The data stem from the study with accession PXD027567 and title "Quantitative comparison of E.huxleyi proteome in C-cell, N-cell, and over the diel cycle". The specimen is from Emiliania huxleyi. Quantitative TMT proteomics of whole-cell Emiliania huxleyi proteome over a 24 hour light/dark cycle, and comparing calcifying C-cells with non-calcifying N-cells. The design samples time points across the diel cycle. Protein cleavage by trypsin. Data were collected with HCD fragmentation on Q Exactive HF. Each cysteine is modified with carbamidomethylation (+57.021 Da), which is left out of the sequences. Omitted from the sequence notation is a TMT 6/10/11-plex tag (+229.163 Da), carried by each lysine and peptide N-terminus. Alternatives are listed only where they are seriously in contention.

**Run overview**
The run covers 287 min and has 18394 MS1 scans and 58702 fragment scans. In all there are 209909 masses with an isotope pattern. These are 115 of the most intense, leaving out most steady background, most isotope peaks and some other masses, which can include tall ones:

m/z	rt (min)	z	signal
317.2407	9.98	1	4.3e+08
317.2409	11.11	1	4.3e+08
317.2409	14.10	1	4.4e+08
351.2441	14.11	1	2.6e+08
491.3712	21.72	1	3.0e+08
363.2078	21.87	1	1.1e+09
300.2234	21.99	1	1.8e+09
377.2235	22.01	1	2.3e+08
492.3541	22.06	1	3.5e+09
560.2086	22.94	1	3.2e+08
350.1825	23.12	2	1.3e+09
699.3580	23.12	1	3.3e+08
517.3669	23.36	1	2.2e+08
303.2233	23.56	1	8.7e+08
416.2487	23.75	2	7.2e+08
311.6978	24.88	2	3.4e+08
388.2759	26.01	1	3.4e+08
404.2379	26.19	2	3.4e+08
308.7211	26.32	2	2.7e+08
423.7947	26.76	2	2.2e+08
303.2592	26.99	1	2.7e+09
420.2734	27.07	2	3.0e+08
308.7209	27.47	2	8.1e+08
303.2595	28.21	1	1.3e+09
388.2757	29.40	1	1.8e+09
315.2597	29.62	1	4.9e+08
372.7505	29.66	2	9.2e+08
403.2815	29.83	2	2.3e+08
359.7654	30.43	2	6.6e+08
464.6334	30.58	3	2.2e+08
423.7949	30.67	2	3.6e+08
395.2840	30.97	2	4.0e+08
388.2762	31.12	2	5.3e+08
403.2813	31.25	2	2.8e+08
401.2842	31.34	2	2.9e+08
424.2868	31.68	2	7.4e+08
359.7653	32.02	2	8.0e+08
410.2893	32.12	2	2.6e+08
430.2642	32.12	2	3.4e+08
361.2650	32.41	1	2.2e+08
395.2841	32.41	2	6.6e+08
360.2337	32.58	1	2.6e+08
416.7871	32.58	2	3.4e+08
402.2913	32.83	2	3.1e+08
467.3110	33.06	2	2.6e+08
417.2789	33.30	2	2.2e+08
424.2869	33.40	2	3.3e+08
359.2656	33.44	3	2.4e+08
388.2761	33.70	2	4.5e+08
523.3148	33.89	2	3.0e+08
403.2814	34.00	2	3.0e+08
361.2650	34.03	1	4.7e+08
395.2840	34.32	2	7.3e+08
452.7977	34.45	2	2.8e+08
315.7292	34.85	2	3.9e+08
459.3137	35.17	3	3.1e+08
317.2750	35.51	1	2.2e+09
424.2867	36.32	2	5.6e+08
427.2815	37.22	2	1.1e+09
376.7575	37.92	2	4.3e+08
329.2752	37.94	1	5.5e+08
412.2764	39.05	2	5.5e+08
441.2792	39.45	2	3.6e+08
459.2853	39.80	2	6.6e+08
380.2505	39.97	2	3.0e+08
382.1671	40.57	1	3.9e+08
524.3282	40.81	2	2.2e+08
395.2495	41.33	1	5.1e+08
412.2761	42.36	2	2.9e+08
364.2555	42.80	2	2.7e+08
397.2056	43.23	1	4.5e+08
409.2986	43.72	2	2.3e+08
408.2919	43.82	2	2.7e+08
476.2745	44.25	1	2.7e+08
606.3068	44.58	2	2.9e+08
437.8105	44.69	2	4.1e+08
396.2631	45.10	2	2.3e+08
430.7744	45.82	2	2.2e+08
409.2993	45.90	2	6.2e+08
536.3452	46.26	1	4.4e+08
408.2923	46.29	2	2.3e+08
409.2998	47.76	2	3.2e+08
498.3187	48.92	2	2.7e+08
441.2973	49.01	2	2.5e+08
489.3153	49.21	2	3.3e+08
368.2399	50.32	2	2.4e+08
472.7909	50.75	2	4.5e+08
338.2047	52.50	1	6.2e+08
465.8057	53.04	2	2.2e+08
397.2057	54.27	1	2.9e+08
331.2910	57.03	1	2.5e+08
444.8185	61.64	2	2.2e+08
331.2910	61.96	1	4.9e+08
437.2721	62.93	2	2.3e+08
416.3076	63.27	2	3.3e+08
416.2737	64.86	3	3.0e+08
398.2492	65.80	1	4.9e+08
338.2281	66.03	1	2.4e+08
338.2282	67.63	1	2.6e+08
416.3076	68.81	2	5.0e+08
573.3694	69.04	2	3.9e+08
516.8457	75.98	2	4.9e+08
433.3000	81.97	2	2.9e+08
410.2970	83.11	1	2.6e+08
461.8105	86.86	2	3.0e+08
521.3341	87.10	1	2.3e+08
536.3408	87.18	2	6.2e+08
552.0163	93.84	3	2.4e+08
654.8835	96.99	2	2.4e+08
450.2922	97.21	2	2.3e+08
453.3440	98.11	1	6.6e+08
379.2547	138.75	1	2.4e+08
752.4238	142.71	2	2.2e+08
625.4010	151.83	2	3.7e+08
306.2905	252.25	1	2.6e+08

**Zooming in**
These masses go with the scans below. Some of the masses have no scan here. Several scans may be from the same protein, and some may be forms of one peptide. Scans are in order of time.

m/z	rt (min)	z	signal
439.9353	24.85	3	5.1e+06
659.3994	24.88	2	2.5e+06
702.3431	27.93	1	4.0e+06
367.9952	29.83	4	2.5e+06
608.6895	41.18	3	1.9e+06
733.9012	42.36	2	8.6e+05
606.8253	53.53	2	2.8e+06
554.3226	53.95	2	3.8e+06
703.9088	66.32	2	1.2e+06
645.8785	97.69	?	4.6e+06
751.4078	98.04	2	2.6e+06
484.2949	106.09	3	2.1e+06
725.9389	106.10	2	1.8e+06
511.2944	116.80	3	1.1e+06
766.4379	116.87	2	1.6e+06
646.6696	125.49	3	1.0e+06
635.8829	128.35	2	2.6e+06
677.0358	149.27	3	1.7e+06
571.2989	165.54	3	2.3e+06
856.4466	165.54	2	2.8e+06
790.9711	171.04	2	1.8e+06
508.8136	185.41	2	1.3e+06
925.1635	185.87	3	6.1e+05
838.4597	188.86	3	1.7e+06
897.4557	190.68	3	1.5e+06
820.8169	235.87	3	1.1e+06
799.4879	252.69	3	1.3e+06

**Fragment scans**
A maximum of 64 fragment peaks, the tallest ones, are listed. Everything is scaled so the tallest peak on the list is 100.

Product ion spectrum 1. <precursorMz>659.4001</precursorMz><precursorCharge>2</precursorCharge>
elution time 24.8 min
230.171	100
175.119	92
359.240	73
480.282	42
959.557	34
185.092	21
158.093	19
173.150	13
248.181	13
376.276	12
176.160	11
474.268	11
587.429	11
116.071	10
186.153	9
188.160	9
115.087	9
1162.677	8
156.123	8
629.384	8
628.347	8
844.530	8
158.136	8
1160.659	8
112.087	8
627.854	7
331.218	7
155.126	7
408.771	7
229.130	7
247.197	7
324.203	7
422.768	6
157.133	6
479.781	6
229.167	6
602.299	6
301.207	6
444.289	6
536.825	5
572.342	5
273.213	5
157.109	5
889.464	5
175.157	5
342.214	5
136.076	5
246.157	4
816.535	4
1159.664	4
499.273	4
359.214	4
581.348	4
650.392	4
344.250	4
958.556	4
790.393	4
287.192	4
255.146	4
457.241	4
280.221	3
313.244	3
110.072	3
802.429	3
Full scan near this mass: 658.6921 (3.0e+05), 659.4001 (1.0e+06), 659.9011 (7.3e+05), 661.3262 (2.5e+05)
Candidate: KQEDLAR, 98%
Source protein: Uncharacterized protein (EMIHUDRAFT_461104, R1E3D4)
Peak assignments:
  175.119 y(1)
  246.157 y(2)
  359.240 y(3)
  474.268 y(4)
  587.429 b(1)
  844.530 b(3)
  959.557 b(4)
  480.282 b(4)^2
  536.825 b(5)^2
  572.342 b(6)^2
  157.109 y(1)-H2O
  158.093 y(1)-NH3
  229.130 y(2)-NH3
  342.214 y(3)-NH3
  457.241 y(4)-NH3
  816.535 a(3)
  650.392 precursor-H2O^2
  112.087 imm R-NH3
  230.171 whole tag

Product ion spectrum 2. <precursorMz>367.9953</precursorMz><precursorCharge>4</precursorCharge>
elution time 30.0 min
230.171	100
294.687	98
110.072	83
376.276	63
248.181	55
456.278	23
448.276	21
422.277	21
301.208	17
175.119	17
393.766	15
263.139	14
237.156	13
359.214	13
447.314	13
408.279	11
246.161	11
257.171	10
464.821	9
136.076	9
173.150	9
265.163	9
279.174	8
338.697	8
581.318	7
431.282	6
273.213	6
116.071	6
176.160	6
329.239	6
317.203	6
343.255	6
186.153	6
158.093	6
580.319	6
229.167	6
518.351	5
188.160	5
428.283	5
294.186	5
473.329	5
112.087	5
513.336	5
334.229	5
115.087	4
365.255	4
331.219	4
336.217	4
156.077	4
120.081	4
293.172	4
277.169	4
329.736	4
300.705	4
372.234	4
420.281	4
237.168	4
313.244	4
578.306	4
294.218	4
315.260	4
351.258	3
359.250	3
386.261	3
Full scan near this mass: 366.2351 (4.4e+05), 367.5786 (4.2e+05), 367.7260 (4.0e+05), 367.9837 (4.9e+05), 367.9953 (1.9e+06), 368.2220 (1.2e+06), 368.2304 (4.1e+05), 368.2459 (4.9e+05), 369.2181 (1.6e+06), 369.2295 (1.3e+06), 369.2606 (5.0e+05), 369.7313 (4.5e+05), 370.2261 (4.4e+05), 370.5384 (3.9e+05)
Candidate: KAAGGLHK, 99%
Source protein: Uncharacterized protein (EMIHUDRAFT_461104, R1E3D4)
Peak assignments:
  376.276 y(1)
  513.336 y(2)
  257.171 y(2)^2
  294.218 b(1)^2
  329.736 b(2)^2
  365.255 b(3)^2
  393.766 b(4)^2
  422.277 b(5)^2
  359.250 y(1)-NH3
  110.072 imm H
  230.171 whole tag

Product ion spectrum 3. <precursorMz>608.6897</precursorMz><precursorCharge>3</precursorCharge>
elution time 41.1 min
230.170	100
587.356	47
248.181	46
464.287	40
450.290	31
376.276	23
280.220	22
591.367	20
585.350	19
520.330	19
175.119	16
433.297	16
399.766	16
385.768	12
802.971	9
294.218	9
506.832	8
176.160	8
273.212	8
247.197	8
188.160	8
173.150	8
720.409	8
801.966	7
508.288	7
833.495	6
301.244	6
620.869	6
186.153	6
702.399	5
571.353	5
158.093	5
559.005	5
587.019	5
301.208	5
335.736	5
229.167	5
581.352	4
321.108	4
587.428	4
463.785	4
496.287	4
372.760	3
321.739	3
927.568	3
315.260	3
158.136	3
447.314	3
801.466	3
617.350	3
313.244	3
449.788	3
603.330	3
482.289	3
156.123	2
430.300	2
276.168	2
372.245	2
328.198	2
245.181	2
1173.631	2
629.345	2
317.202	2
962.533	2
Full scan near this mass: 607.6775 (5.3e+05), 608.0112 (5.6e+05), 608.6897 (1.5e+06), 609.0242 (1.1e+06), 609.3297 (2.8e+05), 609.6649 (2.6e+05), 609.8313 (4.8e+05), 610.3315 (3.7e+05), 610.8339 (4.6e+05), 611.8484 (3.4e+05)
Candidate: KM[+15.9949]QELEASGK, 99%
Source protein: Uncharacterized protein (EMIHUDRAFT_461104, R1E3D4)
Peak assignments:
  376.276 y(1)
  433.297 y(2)
  520.330 y(3)
  591.367 y(4)
  720.409 y(5)
  833.495 y(6)
  962.533 y(7)
  587.428 b(1)
  294.218 b(1)^2
  496.287 b(4)^2
  617.350 b(6)^2
  702.399 y(5)-H2O
  1173.631 y(9)-CH4SO
  927.568 b(4)-CH4SO
  587.356 precursor-CH4SO^3
  230.170 whole tag

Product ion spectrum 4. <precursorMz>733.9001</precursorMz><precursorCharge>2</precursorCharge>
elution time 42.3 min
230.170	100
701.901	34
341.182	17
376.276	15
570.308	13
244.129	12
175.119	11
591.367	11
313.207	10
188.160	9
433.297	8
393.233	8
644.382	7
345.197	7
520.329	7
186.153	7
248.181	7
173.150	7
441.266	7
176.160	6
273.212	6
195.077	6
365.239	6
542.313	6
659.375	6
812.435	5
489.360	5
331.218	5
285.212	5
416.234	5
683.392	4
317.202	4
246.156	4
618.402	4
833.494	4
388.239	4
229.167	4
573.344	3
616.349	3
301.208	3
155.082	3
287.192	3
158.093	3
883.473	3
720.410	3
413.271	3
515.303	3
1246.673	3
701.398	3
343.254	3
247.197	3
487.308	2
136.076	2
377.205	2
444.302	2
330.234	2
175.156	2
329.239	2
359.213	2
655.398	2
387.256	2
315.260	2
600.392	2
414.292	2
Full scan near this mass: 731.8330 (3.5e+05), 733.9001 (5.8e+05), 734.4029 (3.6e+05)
Relative to scan 3, this peptide measures about 357.26 Da lighter. Recurring here: that scan's y(1), y(2), y(3), y(4), y(5) and y(6).
Candidate: M[+15.9949]QELEASGK, 90%
Source protein: Uncharacterized protein (EMIHUDRAFT_461104, R1E3D4)
Peak assignments:
  376.276 y(1)
  433.297 y(2)
  520.329 y(3)
  591.367 y(4)
  720.410 y(5)
  833.494 y(6)
  377.205 b(1)
  441.266 b(2)-CH4SO
  570.308 b(3)-CH4SO
  683.392 b(4)-CH4SO
  812.435 b(5)-CH4SO
  883.473 b(6)-CH4SO
  701.901 precursor-CH4SO^2
  230.170 whole tag

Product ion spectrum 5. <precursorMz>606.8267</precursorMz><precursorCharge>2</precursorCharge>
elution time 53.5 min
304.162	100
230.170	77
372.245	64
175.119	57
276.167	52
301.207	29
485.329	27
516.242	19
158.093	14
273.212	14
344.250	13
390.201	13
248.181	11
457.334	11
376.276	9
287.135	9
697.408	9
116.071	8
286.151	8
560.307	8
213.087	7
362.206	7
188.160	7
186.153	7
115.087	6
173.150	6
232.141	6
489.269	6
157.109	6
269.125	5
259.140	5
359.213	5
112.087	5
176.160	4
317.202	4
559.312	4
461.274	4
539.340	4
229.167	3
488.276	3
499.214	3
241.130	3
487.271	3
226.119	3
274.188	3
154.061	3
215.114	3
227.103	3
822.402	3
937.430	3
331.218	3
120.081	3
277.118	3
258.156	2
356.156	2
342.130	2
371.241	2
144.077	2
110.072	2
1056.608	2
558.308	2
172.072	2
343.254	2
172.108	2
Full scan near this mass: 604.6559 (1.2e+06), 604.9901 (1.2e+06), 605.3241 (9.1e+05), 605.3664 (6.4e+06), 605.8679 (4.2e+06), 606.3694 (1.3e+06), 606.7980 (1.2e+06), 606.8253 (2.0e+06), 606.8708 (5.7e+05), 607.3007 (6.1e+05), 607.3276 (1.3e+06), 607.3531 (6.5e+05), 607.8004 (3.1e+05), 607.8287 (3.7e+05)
Candidate: AAIPDPDER, 80% / something else, 20%
Source protein: Uncharacterized protein (EHUX00137_LOCUS41121, A0A6V2X3N8), if the peptide is right
Peak assignments:
  175.119 y(1)
  304.162 y(2)
  516.242 y(4)
  301.207 b(1)
  372.245 b(2)
  485.329 b(3)
  697.408 b(5)
  157.109 y(1)-H2O
  158.093 y(1)-NH3
  286.151 y(2)-H2O
  287.135 y(2)-NH3
  499.214 y(4)-NH3
  273.212 a(1)
  344.250 a(2)
  457.334 a(3)
  213.087 internal-PD
  342.130 internal-PDE
  112.087 imm R-NH3
  230.170 whole tag

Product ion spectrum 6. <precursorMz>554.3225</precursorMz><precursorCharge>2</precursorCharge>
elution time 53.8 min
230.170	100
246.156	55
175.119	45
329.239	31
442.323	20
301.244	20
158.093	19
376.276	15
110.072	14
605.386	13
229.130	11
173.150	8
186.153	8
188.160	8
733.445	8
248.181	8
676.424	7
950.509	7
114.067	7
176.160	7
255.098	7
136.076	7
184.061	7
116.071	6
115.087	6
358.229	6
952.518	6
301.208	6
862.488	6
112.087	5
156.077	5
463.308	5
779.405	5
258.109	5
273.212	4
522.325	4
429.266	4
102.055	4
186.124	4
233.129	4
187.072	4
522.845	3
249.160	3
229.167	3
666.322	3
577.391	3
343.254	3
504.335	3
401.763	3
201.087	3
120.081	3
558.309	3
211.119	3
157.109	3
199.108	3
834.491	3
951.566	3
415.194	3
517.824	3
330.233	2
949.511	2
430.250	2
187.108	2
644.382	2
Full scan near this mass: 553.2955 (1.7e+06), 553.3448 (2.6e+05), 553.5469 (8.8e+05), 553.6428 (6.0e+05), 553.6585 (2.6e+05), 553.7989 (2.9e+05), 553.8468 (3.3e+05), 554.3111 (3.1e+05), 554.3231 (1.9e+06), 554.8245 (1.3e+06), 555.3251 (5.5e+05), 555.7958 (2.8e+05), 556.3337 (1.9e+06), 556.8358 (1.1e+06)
Candidate: VLYAGEAR, 99%
Source protein: Uncharacterized protein (EHUX00137_LOCUS41121, A0A6V2X3N8)
Peak assignments:
  175.119 y(1)
  246.156 y(2)
  666.322 y(6)
  779.405 y(7)
  329.239 b(1)
  442.323 b(2)
  605.386 b(3)
  676.424 b(4)
  733.445 b(5)
  862.488 b(6)
  157.109 y(1)-H2O
  158.093 y(1)-NH3
  229.130 y(2)-NH3
  415.194 y(4)-NH3
  301.244 a(1)
  577.391 a(3)
  834.491 a(6)
  187.072 internal-GE
  201.087 internal-EA
  258.109 internal-AGE
  102.055 imm E
  112.087 imm R-NH3
  136.076 imm Y
  230.170 whole tag

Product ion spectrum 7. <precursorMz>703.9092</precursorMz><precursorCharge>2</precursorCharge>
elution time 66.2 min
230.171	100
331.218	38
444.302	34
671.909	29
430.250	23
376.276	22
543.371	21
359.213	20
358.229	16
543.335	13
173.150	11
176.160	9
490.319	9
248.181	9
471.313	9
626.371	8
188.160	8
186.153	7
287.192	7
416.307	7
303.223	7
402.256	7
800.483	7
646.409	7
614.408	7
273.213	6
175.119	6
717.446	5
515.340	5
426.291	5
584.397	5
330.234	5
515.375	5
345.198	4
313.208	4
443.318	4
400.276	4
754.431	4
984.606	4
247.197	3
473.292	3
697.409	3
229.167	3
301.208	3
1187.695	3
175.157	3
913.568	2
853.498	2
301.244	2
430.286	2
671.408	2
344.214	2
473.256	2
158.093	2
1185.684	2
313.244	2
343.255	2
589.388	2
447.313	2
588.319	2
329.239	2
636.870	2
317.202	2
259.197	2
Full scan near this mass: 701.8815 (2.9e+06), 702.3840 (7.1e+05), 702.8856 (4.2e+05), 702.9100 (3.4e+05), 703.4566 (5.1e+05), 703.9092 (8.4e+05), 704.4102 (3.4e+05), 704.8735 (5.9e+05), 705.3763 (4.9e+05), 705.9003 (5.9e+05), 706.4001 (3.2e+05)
Candidate: EALM[+15.9949]AGVNK, 98%
Source protein: Uncharacterized protein (EHUX00137_LOCUS41121, A0A6V2X3N8)
Peak assignments:
  376.276 y(1)
  490.319 y(2)
  589.388 y(3)
  646.409 y(4)
  717.446 y(5)
  359.213 b(1)
  430.250 b(2)
  543.335 b(3)
  473.292 y(2)-NH3
  800.483 y(6)-CH4SO
  913.568 y(7)-CH4SO
  984.606 y(8)-CH4SO
  626.371 b(4)-CH4SO
  697.409 b(5)-CH4SO
  754.431 b(6)-CH4SO
  853.498 b(7)-CH4SO
  331.218 a(1)
  402.256 a(2)
  515.340 a(3)
  671.909 precursor-CH4SO^2
  230.171 whole tag

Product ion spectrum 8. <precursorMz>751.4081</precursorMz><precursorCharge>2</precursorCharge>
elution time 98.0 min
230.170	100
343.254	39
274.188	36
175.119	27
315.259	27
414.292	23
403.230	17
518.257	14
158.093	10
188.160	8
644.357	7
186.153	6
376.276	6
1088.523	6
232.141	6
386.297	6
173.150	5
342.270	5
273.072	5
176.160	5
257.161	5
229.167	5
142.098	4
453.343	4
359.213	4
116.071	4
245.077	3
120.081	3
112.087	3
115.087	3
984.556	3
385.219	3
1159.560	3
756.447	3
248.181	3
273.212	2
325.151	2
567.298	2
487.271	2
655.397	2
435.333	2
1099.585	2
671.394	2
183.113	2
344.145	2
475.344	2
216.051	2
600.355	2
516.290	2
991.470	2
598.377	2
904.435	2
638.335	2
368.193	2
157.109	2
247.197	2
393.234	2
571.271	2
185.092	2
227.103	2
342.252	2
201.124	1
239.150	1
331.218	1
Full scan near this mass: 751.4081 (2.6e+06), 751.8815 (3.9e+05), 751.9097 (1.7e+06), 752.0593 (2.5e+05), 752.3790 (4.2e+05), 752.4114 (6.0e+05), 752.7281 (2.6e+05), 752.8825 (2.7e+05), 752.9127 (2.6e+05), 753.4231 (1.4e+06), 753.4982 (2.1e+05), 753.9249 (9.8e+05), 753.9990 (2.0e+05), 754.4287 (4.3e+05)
Candidate: EQLGVDLDEVR, 95%
Source protein: Uncharacterized protein (EHUX00137_LOCUS41675, A0A7S3TQV6)
Peak assignments:
  175.119 y(1)
  274.188 y(2)
  403.230 y(3)
  518.257 y(4)
  359.213 b(1)
  487.271 b(2)
  600.355 b(3)
  756.447 b(5)
  984.556 b(7)
  1099.585 b(8)
  157.109 y(1)-H2O
  158.093 y(1)-NH3
  257.161 y(2)-NH3
  385.219 y(3)-H2O
  331.218 a(1)
  344.145 internal-DLD
  112.087 imm R-NH3
  230.170 whole tag

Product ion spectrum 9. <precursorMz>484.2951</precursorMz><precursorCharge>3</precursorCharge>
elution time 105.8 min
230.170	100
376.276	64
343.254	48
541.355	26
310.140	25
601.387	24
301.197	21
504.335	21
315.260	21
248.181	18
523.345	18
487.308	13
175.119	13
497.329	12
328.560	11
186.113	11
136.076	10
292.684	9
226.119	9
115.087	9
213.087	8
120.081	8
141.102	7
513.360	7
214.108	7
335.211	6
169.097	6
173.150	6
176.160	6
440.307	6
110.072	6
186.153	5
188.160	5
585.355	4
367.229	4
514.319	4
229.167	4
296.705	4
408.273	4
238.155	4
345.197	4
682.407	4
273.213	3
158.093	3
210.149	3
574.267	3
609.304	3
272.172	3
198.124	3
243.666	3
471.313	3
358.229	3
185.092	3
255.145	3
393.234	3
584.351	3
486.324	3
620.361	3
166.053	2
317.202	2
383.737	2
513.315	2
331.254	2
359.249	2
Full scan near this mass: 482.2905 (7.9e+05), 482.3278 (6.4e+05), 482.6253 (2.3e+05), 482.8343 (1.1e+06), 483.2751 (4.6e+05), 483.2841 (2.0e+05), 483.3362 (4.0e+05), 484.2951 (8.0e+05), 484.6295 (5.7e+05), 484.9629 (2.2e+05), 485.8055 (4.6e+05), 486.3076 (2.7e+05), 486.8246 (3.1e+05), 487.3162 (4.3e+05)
Candidate: LPTPPDPQK, 98%
Source protein: Uncharacterized protein (EMIHUDRAFT_421733, R1E9Z1)
Peak assignments:
  376.276 y(1)
  504.335 y(2)
  601.387 y(3)
  301.197 y(3)^2
  343.254 b(1)
  440.307 b(2)
  541.355 b(3)
  359.249 y(1)-NH3
  486.324 y(2)-H2O
  487.308 y(2)-NH3
  292.684 y(3)-NH3^2
  523.345 b(3)-H2O
  315.260 a(1)
  513.360 a(3)
  185.092 internal-PD-CO
  198.124 internal-PQ-CO
  213.087 internal-PD
  226.119 internal-PQ
  310.140 internal-PPD
  230.170 whole tag

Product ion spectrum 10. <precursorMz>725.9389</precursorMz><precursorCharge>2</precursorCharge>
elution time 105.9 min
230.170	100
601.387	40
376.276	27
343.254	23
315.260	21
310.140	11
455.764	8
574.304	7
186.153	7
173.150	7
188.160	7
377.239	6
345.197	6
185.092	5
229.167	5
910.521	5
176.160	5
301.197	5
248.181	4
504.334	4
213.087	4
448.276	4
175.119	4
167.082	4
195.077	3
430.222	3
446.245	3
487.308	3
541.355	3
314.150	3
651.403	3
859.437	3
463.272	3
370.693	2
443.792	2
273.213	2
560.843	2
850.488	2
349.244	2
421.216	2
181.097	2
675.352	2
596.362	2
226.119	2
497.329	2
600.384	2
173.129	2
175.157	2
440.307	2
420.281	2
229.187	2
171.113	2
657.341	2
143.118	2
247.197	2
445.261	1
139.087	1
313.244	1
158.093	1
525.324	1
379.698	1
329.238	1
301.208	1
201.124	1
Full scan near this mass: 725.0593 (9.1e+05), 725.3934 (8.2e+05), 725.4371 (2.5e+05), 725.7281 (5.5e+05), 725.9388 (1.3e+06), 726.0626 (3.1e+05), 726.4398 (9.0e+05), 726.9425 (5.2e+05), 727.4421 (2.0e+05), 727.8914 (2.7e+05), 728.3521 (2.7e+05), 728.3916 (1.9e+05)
Same neutral mass as scan 9, in a different charge state and at about the same time. The peaks in common include scan 9's b(1), b(2), b(3), y(1), y(2) and y(3).
Candidate: LPTPPDPQK, 99%
Source protein: Uncharacterized protein (EMIHUDRAFT_421733, R1E9Z1)
Peak assignments:
  376.276 y(1)
  504.334 y(2)
  601.387 y(3)
  910.521 y(6)
  455.764 y(6)^2
  343.254 b(1)
  440.307 b(2)
  541.355 b(3)
  850.488 b(6)
  487.308 y(2)-NH3
  315.260 a(1)
  310.140 internal-PPD
  230.170 whole tag

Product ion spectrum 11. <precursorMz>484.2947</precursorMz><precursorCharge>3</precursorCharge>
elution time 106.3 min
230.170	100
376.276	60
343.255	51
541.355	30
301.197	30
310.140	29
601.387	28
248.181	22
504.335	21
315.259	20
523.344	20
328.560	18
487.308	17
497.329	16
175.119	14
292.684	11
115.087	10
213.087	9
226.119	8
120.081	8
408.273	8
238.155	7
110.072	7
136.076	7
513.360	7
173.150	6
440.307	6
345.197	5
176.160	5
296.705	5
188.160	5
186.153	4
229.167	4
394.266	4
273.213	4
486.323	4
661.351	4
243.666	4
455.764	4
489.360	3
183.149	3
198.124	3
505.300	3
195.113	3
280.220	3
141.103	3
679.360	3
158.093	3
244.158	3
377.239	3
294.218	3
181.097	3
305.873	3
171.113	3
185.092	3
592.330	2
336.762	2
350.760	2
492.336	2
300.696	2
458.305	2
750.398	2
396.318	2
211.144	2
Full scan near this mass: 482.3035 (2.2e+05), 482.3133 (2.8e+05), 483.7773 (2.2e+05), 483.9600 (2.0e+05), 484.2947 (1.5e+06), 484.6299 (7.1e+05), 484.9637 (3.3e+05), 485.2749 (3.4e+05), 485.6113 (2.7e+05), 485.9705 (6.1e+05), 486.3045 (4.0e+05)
The same neutral mass as scan 10, in a different charge state and at about the same time. The peaks in common include that scan's b(1), b(2), b(3), y(1), y(2), y(3) and y(6)^2.
Candidate: LPTPPDPQK, 99%
Source protein: Uncharacterized protein (EMIHUDRAFT_421733, R1E9Z1)
Peak assignments:
  376.276 y(1)
  504.335 y(2)
  601.387 y(3)
  301.197 y(3)^2
  455.764 y(6)^2
  343.255 b(1)
  440.307 b(2)
  541.355 b(3)
  486.323 y(2)-H2O
  487.308 y(2)-NH3
  244.158 y(2)-NH3^2
  292.684 y(3)-NH3^2
  523.344 b(3)-H2O
  315.259 a(1)
  513.360 a(3)
  185.092 internal-PD-CO
  195.113 internal-PP
  198.124 internal-PQ-CO
  213.087 internal-PD
  226.119 internal-PQ
  310.140 internal-PPD
  230.170 whole tag

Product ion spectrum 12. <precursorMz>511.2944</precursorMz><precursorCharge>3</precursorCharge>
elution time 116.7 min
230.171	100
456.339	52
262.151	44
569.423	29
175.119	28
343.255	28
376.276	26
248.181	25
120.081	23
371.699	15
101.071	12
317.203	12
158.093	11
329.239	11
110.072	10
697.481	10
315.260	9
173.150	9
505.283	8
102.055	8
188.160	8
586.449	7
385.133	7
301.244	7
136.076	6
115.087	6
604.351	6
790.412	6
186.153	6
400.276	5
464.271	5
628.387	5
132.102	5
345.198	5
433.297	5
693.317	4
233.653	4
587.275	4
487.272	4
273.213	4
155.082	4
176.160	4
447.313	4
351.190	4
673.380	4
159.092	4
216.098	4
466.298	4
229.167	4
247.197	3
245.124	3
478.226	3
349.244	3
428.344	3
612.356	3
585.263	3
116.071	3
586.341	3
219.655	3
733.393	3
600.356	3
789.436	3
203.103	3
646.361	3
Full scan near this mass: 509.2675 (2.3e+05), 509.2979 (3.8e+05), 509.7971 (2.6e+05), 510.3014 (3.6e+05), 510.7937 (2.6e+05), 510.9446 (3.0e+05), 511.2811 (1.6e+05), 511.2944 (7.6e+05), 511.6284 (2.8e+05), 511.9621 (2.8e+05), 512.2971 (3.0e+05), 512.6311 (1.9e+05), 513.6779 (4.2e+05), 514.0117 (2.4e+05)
Candidate: LLLQAASQTDSR, 99%
Source protein: Uncharacterized protein (EHUX00137_LOCUS41121, A0A6V2X3N8)
Peak assignments:
  175.119 y(1)
  262.151 y(2)
  478.226 y(4)
  693.317 y(6)
  343.255 b(1)
  456.339 b(2)
  569.423 b(3)
  697.481 b(4)
  158.093 y(1)-NH3
  245.124 y(2)-NH3
  315.260 a(1)
  428.344 a(2)
  101.071 imm Q
  230.171 whole tag

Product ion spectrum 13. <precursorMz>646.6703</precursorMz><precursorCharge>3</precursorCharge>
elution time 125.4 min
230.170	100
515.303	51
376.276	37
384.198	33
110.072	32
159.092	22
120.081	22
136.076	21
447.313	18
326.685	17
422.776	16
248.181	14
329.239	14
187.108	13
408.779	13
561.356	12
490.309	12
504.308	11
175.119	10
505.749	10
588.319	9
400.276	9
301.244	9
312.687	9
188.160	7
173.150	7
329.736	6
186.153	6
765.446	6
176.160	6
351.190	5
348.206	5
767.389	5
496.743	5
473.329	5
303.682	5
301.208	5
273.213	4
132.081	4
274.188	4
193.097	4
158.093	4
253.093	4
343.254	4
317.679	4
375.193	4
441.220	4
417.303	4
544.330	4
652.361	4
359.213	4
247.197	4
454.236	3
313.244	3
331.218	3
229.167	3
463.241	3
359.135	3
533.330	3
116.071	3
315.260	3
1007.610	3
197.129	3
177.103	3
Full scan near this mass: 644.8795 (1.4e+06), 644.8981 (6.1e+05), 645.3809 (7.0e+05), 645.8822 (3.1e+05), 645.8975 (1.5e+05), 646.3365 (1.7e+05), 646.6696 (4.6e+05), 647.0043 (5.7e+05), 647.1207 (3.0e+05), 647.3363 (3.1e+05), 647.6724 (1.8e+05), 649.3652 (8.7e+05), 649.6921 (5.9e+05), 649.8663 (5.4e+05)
Candidate: VADHDWGYGFNAK, 99%
Source protein: Uncharacterized protein (EHUX00137_LOCUS41121, A0A6V2X3N8)
Peak assignments:
  376.276 y(1)
  447.313 y(2)
  561.356 y(3)
  765.446 y(5)
  329.239 b(1)
  400.276 b(2)
  515.303 b(3)
  652.361 b(4)
  326.685 b(4)^2
  767.389 b(5)
  384.198 b(5)^2
  505.749 b(7)^2
  544.330 y(3)-NH3
  317.679 b(4)-H2O^2
  375.193 b(5)-H2O^2
  496.743 b(7)-H2O^2
  301.244 a(1)
  253.093 internal-DH
  359.135 internal-DWG
  110.072 imm H
  120.081 imm F
  136.076 imm Y
  159.092 imm W
  230.170 whole tag

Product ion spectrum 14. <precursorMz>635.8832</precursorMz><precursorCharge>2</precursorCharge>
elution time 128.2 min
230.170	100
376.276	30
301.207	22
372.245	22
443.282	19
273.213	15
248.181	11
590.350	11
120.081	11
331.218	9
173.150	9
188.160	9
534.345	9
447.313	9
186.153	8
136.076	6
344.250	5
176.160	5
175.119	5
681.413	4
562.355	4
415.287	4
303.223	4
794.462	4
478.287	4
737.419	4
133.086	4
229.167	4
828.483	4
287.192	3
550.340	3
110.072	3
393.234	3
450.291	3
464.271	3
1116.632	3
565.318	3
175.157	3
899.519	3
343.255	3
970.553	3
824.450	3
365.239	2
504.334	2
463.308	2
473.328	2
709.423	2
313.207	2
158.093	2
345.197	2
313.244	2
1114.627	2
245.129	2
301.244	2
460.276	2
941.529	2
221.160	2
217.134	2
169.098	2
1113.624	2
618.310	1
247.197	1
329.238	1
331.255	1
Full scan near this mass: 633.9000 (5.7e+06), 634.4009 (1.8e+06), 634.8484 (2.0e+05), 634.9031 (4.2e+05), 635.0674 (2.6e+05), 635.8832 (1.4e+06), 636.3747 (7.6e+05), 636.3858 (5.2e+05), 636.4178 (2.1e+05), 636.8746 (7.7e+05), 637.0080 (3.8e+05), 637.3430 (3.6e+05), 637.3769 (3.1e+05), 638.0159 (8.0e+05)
Candidate: AAAFFSAK, 99%
Source protein: Uncharacterized protein (EHUX00137_LOCUS41121, A0A6V2X3N8)
Peak assignments:
  376.276 y(1)
  447.313 y(2)
  534.345 y(3)
  681.413 y(4)
  828.483 y(5)
  899.519 y(6)
  970.553 y(7)
  301.207 b(1)
  372.245 b(2)
  443.282 b(3)
  590.350 b(4)
  737.419 b(5)
  824.450 b(6)
  273.213 a(1)
  344.250 a(2)
  415.287 a(3)
  562.355 a(4)
  709.423 a(5)
  120.081 imm F
  230.170 whole tag

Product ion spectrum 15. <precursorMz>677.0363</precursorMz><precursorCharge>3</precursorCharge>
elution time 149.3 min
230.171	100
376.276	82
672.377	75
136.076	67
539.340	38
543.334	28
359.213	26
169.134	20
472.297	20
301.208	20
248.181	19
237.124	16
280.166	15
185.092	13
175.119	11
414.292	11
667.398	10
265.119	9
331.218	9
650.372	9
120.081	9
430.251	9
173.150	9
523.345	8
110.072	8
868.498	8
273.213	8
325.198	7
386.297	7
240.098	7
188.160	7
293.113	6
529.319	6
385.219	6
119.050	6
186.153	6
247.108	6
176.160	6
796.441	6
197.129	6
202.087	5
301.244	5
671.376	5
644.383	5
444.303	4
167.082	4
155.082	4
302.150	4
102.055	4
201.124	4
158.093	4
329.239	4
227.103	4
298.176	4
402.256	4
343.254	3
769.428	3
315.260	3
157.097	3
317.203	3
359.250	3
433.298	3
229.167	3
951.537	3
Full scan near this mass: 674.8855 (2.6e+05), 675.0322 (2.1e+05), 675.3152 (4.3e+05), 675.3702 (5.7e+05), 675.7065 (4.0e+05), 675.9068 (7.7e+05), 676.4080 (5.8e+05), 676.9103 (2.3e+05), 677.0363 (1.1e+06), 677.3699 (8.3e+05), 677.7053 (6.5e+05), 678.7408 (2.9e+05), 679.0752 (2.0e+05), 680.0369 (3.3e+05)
Candidate: ELAEPVTTYEQYK, 99%
Source protein: Uncharacterized protein (EHUX00137_LOCUS41121, A0A6V2X3N8)
Peak assignments:
  376.276 y(1)
  539.340 y(2)
  667.398 y(3)
  796.441 y(4)
  359.213 b(1)
  472.297 b(2)
  543.334 b(3)
  672.377 b(4)
  769.428 b(5)
  868.498 b(6)
  359.250 y(1)-NH3
  650.372 y(3)-NH3
  951.537 b(7)-H2O
  331.218 a(1)
  444.303 a(2)
  644.383 a(4)
  169.134 internal-PV-CO
  197.129 internal-PV
  201.124 internal-VT
  227.103 internal-EP
  237.124 internal-TY-CO
  247.108 internal-TY-H2O
  265.119 internal-TY
  280.166 internal-PVT-H2O
  293.113 internal-YE
  298.176 internal-PVT
  102.055 imm E
  136.076 imm Y
  230.171 whole tag

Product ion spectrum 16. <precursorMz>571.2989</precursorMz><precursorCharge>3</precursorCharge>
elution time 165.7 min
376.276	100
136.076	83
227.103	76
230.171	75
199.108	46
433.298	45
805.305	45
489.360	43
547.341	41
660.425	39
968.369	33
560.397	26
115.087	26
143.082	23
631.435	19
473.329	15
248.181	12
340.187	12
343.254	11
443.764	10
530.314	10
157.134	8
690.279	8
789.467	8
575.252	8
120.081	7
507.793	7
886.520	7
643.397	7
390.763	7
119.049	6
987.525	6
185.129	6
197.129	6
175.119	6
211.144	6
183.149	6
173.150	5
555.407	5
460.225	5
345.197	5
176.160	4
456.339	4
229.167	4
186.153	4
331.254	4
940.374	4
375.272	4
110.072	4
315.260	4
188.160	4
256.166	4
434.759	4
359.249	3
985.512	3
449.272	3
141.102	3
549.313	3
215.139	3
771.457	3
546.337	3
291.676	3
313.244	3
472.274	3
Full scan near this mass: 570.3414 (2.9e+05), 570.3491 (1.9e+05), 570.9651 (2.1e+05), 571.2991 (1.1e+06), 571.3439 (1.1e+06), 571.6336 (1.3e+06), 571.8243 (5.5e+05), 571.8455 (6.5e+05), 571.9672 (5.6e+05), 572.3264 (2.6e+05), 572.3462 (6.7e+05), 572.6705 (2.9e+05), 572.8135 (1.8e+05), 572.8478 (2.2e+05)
Candidate: DDDDDYLAALK, 99%
Source protein: Uncharacterized protein (EMIHUDRAFT_461104, R1E3D4)
Peak assignments:
  376.276 y(1)
  489.360 y(2)
  560.397 y(3)
  631.435 y(4)
  345.197 b(1)
  460.225 b(2)
  575.252 b(3)
  690.279 b(4)
  805.305 b(5)
  968.369 b(6)
  359.249 y(1)-NH3
  940.374 a(6)
  256.166 internal-LAA
  136.076 imm Y
  230.171 whole tag

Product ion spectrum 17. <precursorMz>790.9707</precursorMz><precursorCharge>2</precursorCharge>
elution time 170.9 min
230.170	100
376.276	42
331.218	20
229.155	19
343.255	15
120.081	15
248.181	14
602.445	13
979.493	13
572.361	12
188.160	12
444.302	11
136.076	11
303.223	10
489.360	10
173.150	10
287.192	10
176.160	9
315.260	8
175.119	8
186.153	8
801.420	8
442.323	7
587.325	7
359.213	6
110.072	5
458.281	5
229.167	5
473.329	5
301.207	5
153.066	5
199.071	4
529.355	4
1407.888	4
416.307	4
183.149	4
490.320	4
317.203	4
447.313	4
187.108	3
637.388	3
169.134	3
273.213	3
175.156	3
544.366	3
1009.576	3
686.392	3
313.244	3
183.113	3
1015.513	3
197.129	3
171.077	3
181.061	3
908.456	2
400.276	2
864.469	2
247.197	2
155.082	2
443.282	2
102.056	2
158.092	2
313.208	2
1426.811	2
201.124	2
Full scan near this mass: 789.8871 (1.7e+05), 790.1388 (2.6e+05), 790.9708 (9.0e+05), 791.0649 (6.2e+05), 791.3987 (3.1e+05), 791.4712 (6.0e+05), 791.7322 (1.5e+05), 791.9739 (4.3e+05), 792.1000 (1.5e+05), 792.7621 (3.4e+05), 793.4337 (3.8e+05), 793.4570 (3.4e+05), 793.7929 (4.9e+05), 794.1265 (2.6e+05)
Candidate: TLQYEDLLK, 99%
Source protein: Uncharacterized protein (EHUX00137_LOCUS41121, A0A6V2X3N8)
Peak assignments:
  376.276 y(1)
  489.360 y(2)
  602.445 y(3)
  1009.576 y(6)
  331.218 b(1)
  444.302 b(2)
  572.361 b(3)
  864.469 b(5)
  979.493 b(6)
  303.223 a(1)
  416.307 a(2)
  544.366 a(3)
  102.056 imm E
  136.076 imm Y
  230.170 whole tag

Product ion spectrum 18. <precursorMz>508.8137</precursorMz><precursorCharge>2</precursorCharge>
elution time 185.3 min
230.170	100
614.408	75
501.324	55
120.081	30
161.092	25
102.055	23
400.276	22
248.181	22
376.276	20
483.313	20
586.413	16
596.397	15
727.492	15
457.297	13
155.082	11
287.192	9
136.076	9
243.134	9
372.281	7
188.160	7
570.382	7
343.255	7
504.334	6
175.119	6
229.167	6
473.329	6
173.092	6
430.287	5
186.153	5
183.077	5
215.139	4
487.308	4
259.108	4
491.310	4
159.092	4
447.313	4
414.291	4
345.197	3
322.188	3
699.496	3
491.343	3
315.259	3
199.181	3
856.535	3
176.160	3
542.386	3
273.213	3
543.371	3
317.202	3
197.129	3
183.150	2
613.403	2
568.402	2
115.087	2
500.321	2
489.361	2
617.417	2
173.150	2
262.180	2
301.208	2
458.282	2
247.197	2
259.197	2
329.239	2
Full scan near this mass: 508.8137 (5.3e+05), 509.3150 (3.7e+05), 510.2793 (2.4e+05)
Candidate: unassigned

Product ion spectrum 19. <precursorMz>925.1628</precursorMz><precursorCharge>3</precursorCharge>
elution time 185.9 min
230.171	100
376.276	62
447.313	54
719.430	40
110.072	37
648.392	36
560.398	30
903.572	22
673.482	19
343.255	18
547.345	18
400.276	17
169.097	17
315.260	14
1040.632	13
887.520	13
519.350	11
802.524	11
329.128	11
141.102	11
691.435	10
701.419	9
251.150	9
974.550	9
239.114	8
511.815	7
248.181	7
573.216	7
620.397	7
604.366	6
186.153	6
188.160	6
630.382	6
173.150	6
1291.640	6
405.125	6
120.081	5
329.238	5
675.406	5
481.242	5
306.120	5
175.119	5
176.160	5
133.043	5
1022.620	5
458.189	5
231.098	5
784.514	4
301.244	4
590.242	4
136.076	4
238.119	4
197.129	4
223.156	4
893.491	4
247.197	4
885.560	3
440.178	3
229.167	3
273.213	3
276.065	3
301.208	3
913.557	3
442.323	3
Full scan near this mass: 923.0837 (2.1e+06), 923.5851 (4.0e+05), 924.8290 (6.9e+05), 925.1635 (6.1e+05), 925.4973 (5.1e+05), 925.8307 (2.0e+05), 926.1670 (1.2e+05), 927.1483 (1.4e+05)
Candidate: LGFTAPASSDDCPALHTELLAK via the M+1 peak, 99%
Source protein: Uncharacterized protein (EMIHUDRAFT_461104, R1E3D4)
Peak assignments:
  376.276 y(1)
  447.313 y(2)
  560.398 y(3)
  673.482 y(4)
  802.524 y(5)
  903.572 y(6)
  1040.632 y(7)
  343.255 b(1)
  400.276 b(2)
  547.345 b(3)
  648.392 b(4)
  719.430 b(5)
  887.520 b(7)
  974.550 b(8)
  1291.640 b(11)
  784.514 y(5)-H2O
  885.560 y(6)-H2O
  1022.620 y(7)-H2O
  511.815 y(7)-H2O^2
  604.366 y(9)-NH3^2
  630.382 b(4)-H2O
  701.419 b(5)-H2O
  315.260 a(1)
  519.350 a(3)
  620.397 a(4)
  691.435 a(5)
  141.102 internal-AP-CO
  169.097 internal-AP
  223.156 internal-LH-CO
  231.098 internal-TE
  239.114 internal-HT
  251.150 internal-LH
  276.065 internal-DC
  329.128 internal-CPA
  405.125 internal-SSDD
  458.189 internal-PASSD
  481.242 internal-LHTE
  573.216 internal-PASSDD
  110.072 imm H
  120.081 imm F
  133.043 imm C(cam)
  230.171 whole tag

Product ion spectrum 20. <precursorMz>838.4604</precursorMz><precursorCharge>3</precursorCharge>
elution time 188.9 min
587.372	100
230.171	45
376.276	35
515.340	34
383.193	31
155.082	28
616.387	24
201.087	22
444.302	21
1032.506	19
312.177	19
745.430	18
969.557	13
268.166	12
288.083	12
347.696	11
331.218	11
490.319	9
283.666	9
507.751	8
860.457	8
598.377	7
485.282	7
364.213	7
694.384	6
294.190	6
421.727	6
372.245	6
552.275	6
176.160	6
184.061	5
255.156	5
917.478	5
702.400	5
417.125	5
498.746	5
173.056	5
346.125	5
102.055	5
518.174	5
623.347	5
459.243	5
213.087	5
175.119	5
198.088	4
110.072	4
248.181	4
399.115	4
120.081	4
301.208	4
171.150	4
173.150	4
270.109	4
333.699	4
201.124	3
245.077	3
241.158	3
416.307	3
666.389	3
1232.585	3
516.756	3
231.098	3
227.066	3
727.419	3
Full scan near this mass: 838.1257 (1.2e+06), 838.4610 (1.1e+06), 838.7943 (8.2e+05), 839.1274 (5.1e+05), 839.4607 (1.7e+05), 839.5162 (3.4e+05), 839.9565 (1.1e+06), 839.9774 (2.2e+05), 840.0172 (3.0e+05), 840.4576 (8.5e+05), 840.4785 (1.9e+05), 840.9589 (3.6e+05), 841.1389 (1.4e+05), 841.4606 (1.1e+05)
Candidate: no reliable match

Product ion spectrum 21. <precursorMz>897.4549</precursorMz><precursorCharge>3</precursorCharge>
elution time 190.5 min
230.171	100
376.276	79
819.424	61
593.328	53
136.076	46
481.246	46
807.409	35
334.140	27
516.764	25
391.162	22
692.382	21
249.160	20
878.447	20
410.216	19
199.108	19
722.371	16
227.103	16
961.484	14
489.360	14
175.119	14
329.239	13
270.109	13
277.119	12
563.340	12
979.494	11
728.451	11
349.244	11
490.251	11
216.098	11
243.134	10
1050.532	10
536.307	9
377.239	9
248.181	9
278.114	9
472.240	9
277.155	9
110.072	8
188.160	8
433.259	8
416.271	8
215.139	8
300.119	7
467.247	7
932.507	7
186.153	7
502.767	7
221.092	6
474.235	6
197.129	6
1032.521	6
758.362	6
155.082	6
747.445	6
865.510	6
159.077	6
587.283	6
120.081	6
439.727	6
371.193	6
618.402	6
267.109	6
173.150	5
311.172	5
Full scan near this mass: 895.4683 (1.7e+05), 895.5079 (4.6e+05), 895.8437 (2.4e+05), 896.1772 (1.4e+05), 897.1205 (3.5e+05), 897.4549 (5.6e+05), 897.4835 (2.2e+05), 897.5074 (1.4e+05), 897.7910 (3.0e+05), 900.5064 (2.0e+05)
Candidate: VSFEDATASSQYLELPEGCK via the M+1 peak, 99%
Source protein: Uncharacterized protein (EMIHUDRAFT_421733, R1E9Z1)
Peak assignments:
  376.276 y(1)
  536.307 y(2)
  593.328 y(3)
  722.371 y(4)
  819.424 y(5)
  410.216 y(5)^2
  932.507 y(6)
  329.239 b(1)
  416.271 b(2)
  563.340 b(3)
  692.382 b(4)
  807.409 b(5)
  878.447 b(6)
  979.494 b(7)
  1050.532 b(8)
  961.484 b(7)-H2O
  1032.521 b(8)-H2O
  159.077 internal-AS
  199.108 internal-PE-CO
  215.139 internal-LE-CO
  216.098 internal-SQ
  227.103 internal-PE
  243.134 internal-LE
  249.160 internal-YL-CO
  277.119 internal-FE
  277.155 internal-YL
  120.081 imm F
  136.076 imm Y
  230.171 whole tag

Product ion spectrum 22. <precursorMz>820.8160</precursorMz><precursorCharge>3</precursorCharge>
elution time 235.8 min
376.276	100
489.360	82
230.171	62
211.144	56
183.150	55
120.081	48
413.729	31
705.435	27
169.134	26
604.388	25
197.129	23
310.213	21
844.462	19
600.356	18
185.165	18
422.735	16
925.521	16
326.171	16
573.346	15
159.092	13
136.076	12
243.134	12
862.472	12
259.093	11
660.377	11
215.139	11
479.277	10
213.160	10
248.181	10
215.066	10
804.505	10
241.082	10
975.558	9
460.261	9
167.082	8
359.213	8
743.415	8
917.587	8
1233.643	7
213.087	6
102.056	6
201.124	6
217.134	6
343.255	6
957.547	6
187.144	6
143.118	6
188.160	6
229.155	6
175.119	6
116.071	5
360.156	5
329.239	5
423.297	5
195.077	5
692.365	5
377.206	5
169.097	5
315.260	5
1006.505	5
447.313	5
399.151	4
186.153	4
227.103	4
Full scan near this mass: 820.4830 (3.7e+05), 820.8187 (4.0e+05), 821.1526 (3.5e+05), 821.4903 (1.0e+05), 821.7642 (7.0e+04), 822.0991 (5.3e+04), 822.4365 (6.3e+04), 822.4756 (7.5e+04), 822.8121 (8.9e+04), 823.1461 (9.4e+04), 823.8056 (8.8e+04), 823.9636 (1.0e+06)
Candidate: ETLSTTLEEPLVLVTDIK via the M+1 peak, 99%
Source protein: Uncharacterized protein (EHUX00137_LOCUS41121, A0A6V2X3N8)
Peak assignments:
  376.276 y(1)
  489.360 y(2)
  604.388 y(3)
  705.435 y(4)
  804.505 y(5)
  917.587 y(6)
  359.213 b(1)
  460.261 b(2)
  573.346 b(3)
  660.377 b(4)
  862.472 b(6)
  975.558 b(7)
  1233.643 b(9)
  743.415 b(5)-H2O
  844.462 b(6)-H2O
  957.547 b(7)-H2O
  310.213 internal-PLV
  423.297 internal-PLVL
  102.056 imm E
  230.171 whole tag

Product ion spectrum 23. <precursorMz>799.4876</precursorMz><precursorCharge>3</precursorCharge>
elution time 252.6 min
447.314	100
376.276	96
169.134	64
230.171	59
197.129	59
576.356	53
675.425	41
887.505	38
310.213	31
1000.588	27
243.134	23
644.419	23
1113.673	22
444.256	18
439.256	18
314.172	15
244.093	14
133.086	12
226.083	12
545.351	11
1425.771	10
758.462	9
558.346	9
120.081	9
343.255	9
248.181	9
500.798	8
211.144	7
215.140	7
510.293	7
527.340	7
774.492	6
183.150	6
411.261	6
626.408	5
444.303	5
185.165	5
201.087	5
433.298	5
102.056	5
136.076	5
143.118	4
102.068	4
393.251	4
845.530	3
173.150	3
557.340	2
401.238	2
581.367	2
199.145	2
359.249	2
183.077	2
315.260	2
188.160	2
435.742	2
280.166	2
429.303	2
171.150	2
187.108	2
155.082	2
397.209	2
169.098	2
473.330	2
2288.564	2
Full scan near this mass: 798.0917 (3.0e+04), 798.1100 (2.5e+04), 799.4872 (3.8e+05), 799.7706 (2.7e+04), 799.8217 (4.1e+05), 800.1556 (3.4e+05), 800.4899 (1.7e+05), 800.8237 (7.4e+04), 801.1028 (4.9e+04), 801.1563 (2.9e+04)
Candidate: LTTVNELLPVLEAVVEAK, 99%
Source protein: Uncharacterized protein (EHUX00137_LOCUS41121, A0A6V2X3N8)
Peak assignments:
  376.276 y(1)
  447.314 y(2)
  576.356 y(3)
  675.425 y(4)
  774.492 y(5)
  845.530 y(6)
  343.255 b(1)
  444.303 b(2)
  545.351 b(3)
  644.419 b(4)
  758.462 b(5)
  887.505 b(6)
  1000.588 b(7)
  1113.673 b(8)
  359.249 y(1)-NH3
  429.303 y(2)-H2O
  558.346 y(3)-H2O
  280.166 y(3)-NH3^2
  527.340 b(3)-H2O
  626.408 b(4)-H2O
  315.260 a(1)
  169.134 internal-PV-CO
  171.150 internal-VV-CO
  183.077 internal-EA-H2O
  183.150 internal-LP-CO
  197.129 internal-PV
  199.145 internal-VV
  201.087 internal-EA
  211.144 internal-LP
  215.140 internal-EL-CO
  226.083 internal-NE-H2O
  243.134 internal-EL
  244.093 internal-NE
  310.213 internal-LPV
  314.172 internal-LEA
  439.256 internal-PVLE
  510.293 internal-PVLEA
  102.056 imm E
  230.171 whole tag

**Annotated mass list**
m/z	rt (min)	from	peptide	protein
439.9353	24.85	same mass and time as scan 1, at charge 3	KQEDLAR	Uncharacterized protein (R1E3D4)
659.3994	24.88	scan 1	KQEDLAR	Uncharacterized protein (R1E3D4)
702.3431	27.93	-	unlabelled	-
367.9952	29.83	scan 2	KAAGGLHK	Uncharacterized protein (R1E3D4)
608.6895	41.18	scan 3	KM[+15.9949]QELEASGK	Uncharacterized protein (R1E3D4)
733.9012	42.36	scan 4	M[+15.9949]QELEASGK	Uncharacterized protein (R1E3D4)
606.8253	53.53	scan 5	AAIPDPDER (uncertain)	Uncharacterized protein (A0A6V2X3N8), if the peptide is right
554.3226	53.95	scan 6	VLYAGEAR	Uncharacterized protein (A0A6V2X3N8)
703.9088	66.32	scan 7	EALM[+15.9949]AGVNK	Uncharacterized protein (A0A6V2X3N8)
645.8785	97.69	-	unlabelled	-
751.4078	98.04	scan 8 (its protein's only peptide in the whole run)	EQLGVDLDEVR	Uncharacterized protein (A0A7S3TQV6) (rests on one peptide)
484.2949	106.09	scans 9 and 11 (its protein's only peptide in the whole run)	LPTPPDPQK	Uncharacterized protein (R1E9Z1) (rests on one peptide)
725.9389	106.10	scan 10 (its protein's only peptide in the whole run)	LPTPPDPQK	Uncharacterized protein (R1E9Z1) (rests on one peptide)
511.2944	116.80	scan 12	LLLQAASQTDSR	Uncharacterized protein (A0A6V2X3N8)
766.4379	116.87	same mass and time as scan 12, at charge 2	LLLQAASQTDSR	Uncharacterized protein (A0A6V2X3N8)
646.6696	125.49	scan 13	VADHDWGYGFNAK	Uncharacterized protein (A0A6V2X3N8)
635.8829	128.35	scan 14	AAAFFSAK	Uncharacterized protein (A0A6V2X3N8)
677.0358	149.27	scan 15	ELAEPVTTYEQYK	Uncharacterized protein (A0A6V2X3N8)
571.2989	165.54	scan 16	DDDDDYLAALK	Uncharacterized protein (R1E3D4)
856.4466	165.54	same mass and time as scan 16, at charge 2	DDDDDYLAALK	Uncharacterized protein (R1E3D4)
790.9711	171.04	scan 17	TLQYEDLLK	Uncharacterized protein (A0A6V2X3N8)
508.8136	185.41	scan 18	unlabelled	-
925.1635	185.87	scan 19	LGFTAPASSDDCPALHTELLAK via the M+1 peak	Uncharacterized protein (R1E3D4)
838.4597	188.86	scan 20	unlabelled	-
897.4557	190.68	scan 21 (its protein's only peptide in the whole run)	VSFEDATASSQYLELPEGCK via the M+1 peak	Uncharacterized protein (R1E9Z1) (rests on one peptide)
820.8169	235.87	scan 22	ETLSTTLEEPLVLVTDIK via the M+1 peak	Uncharacterized protein (A0A6V2X3N8)
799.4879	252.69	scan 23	LTTVNELLPVLEAVVEAK	Uncharacterized protein (A0A6V2X3N8)

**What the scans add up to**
- Scans 1, 2, 3, 4, 16 and 19: 6 peptides of Uncharacterized protein (EMIHUDRAFT_461104, R1E3D4). These scans cover residues 435-445, 486-507, 563-569 and 584-601 of its 762 residues.
- Scans 6, 7, 12, 13, 14, 15, 17, 22 and 23: 9 peptides of Uncharacterized protein (EHUX00137_LOCUS41121, A0A6V2X3N8). These scans cover residues 52-68, 119-130, 169-176, 179-191, 254-289 and 520-541 of its 603 residues. Scan 5 may belong here too.
- Scans 9, 10, 11 and 21: 2 peptides of Uncharacterized protein (EMIHUDRAFT_421733, R1E9Z1). These scans cover residues 49-68 and 91-99 of its 351 residues.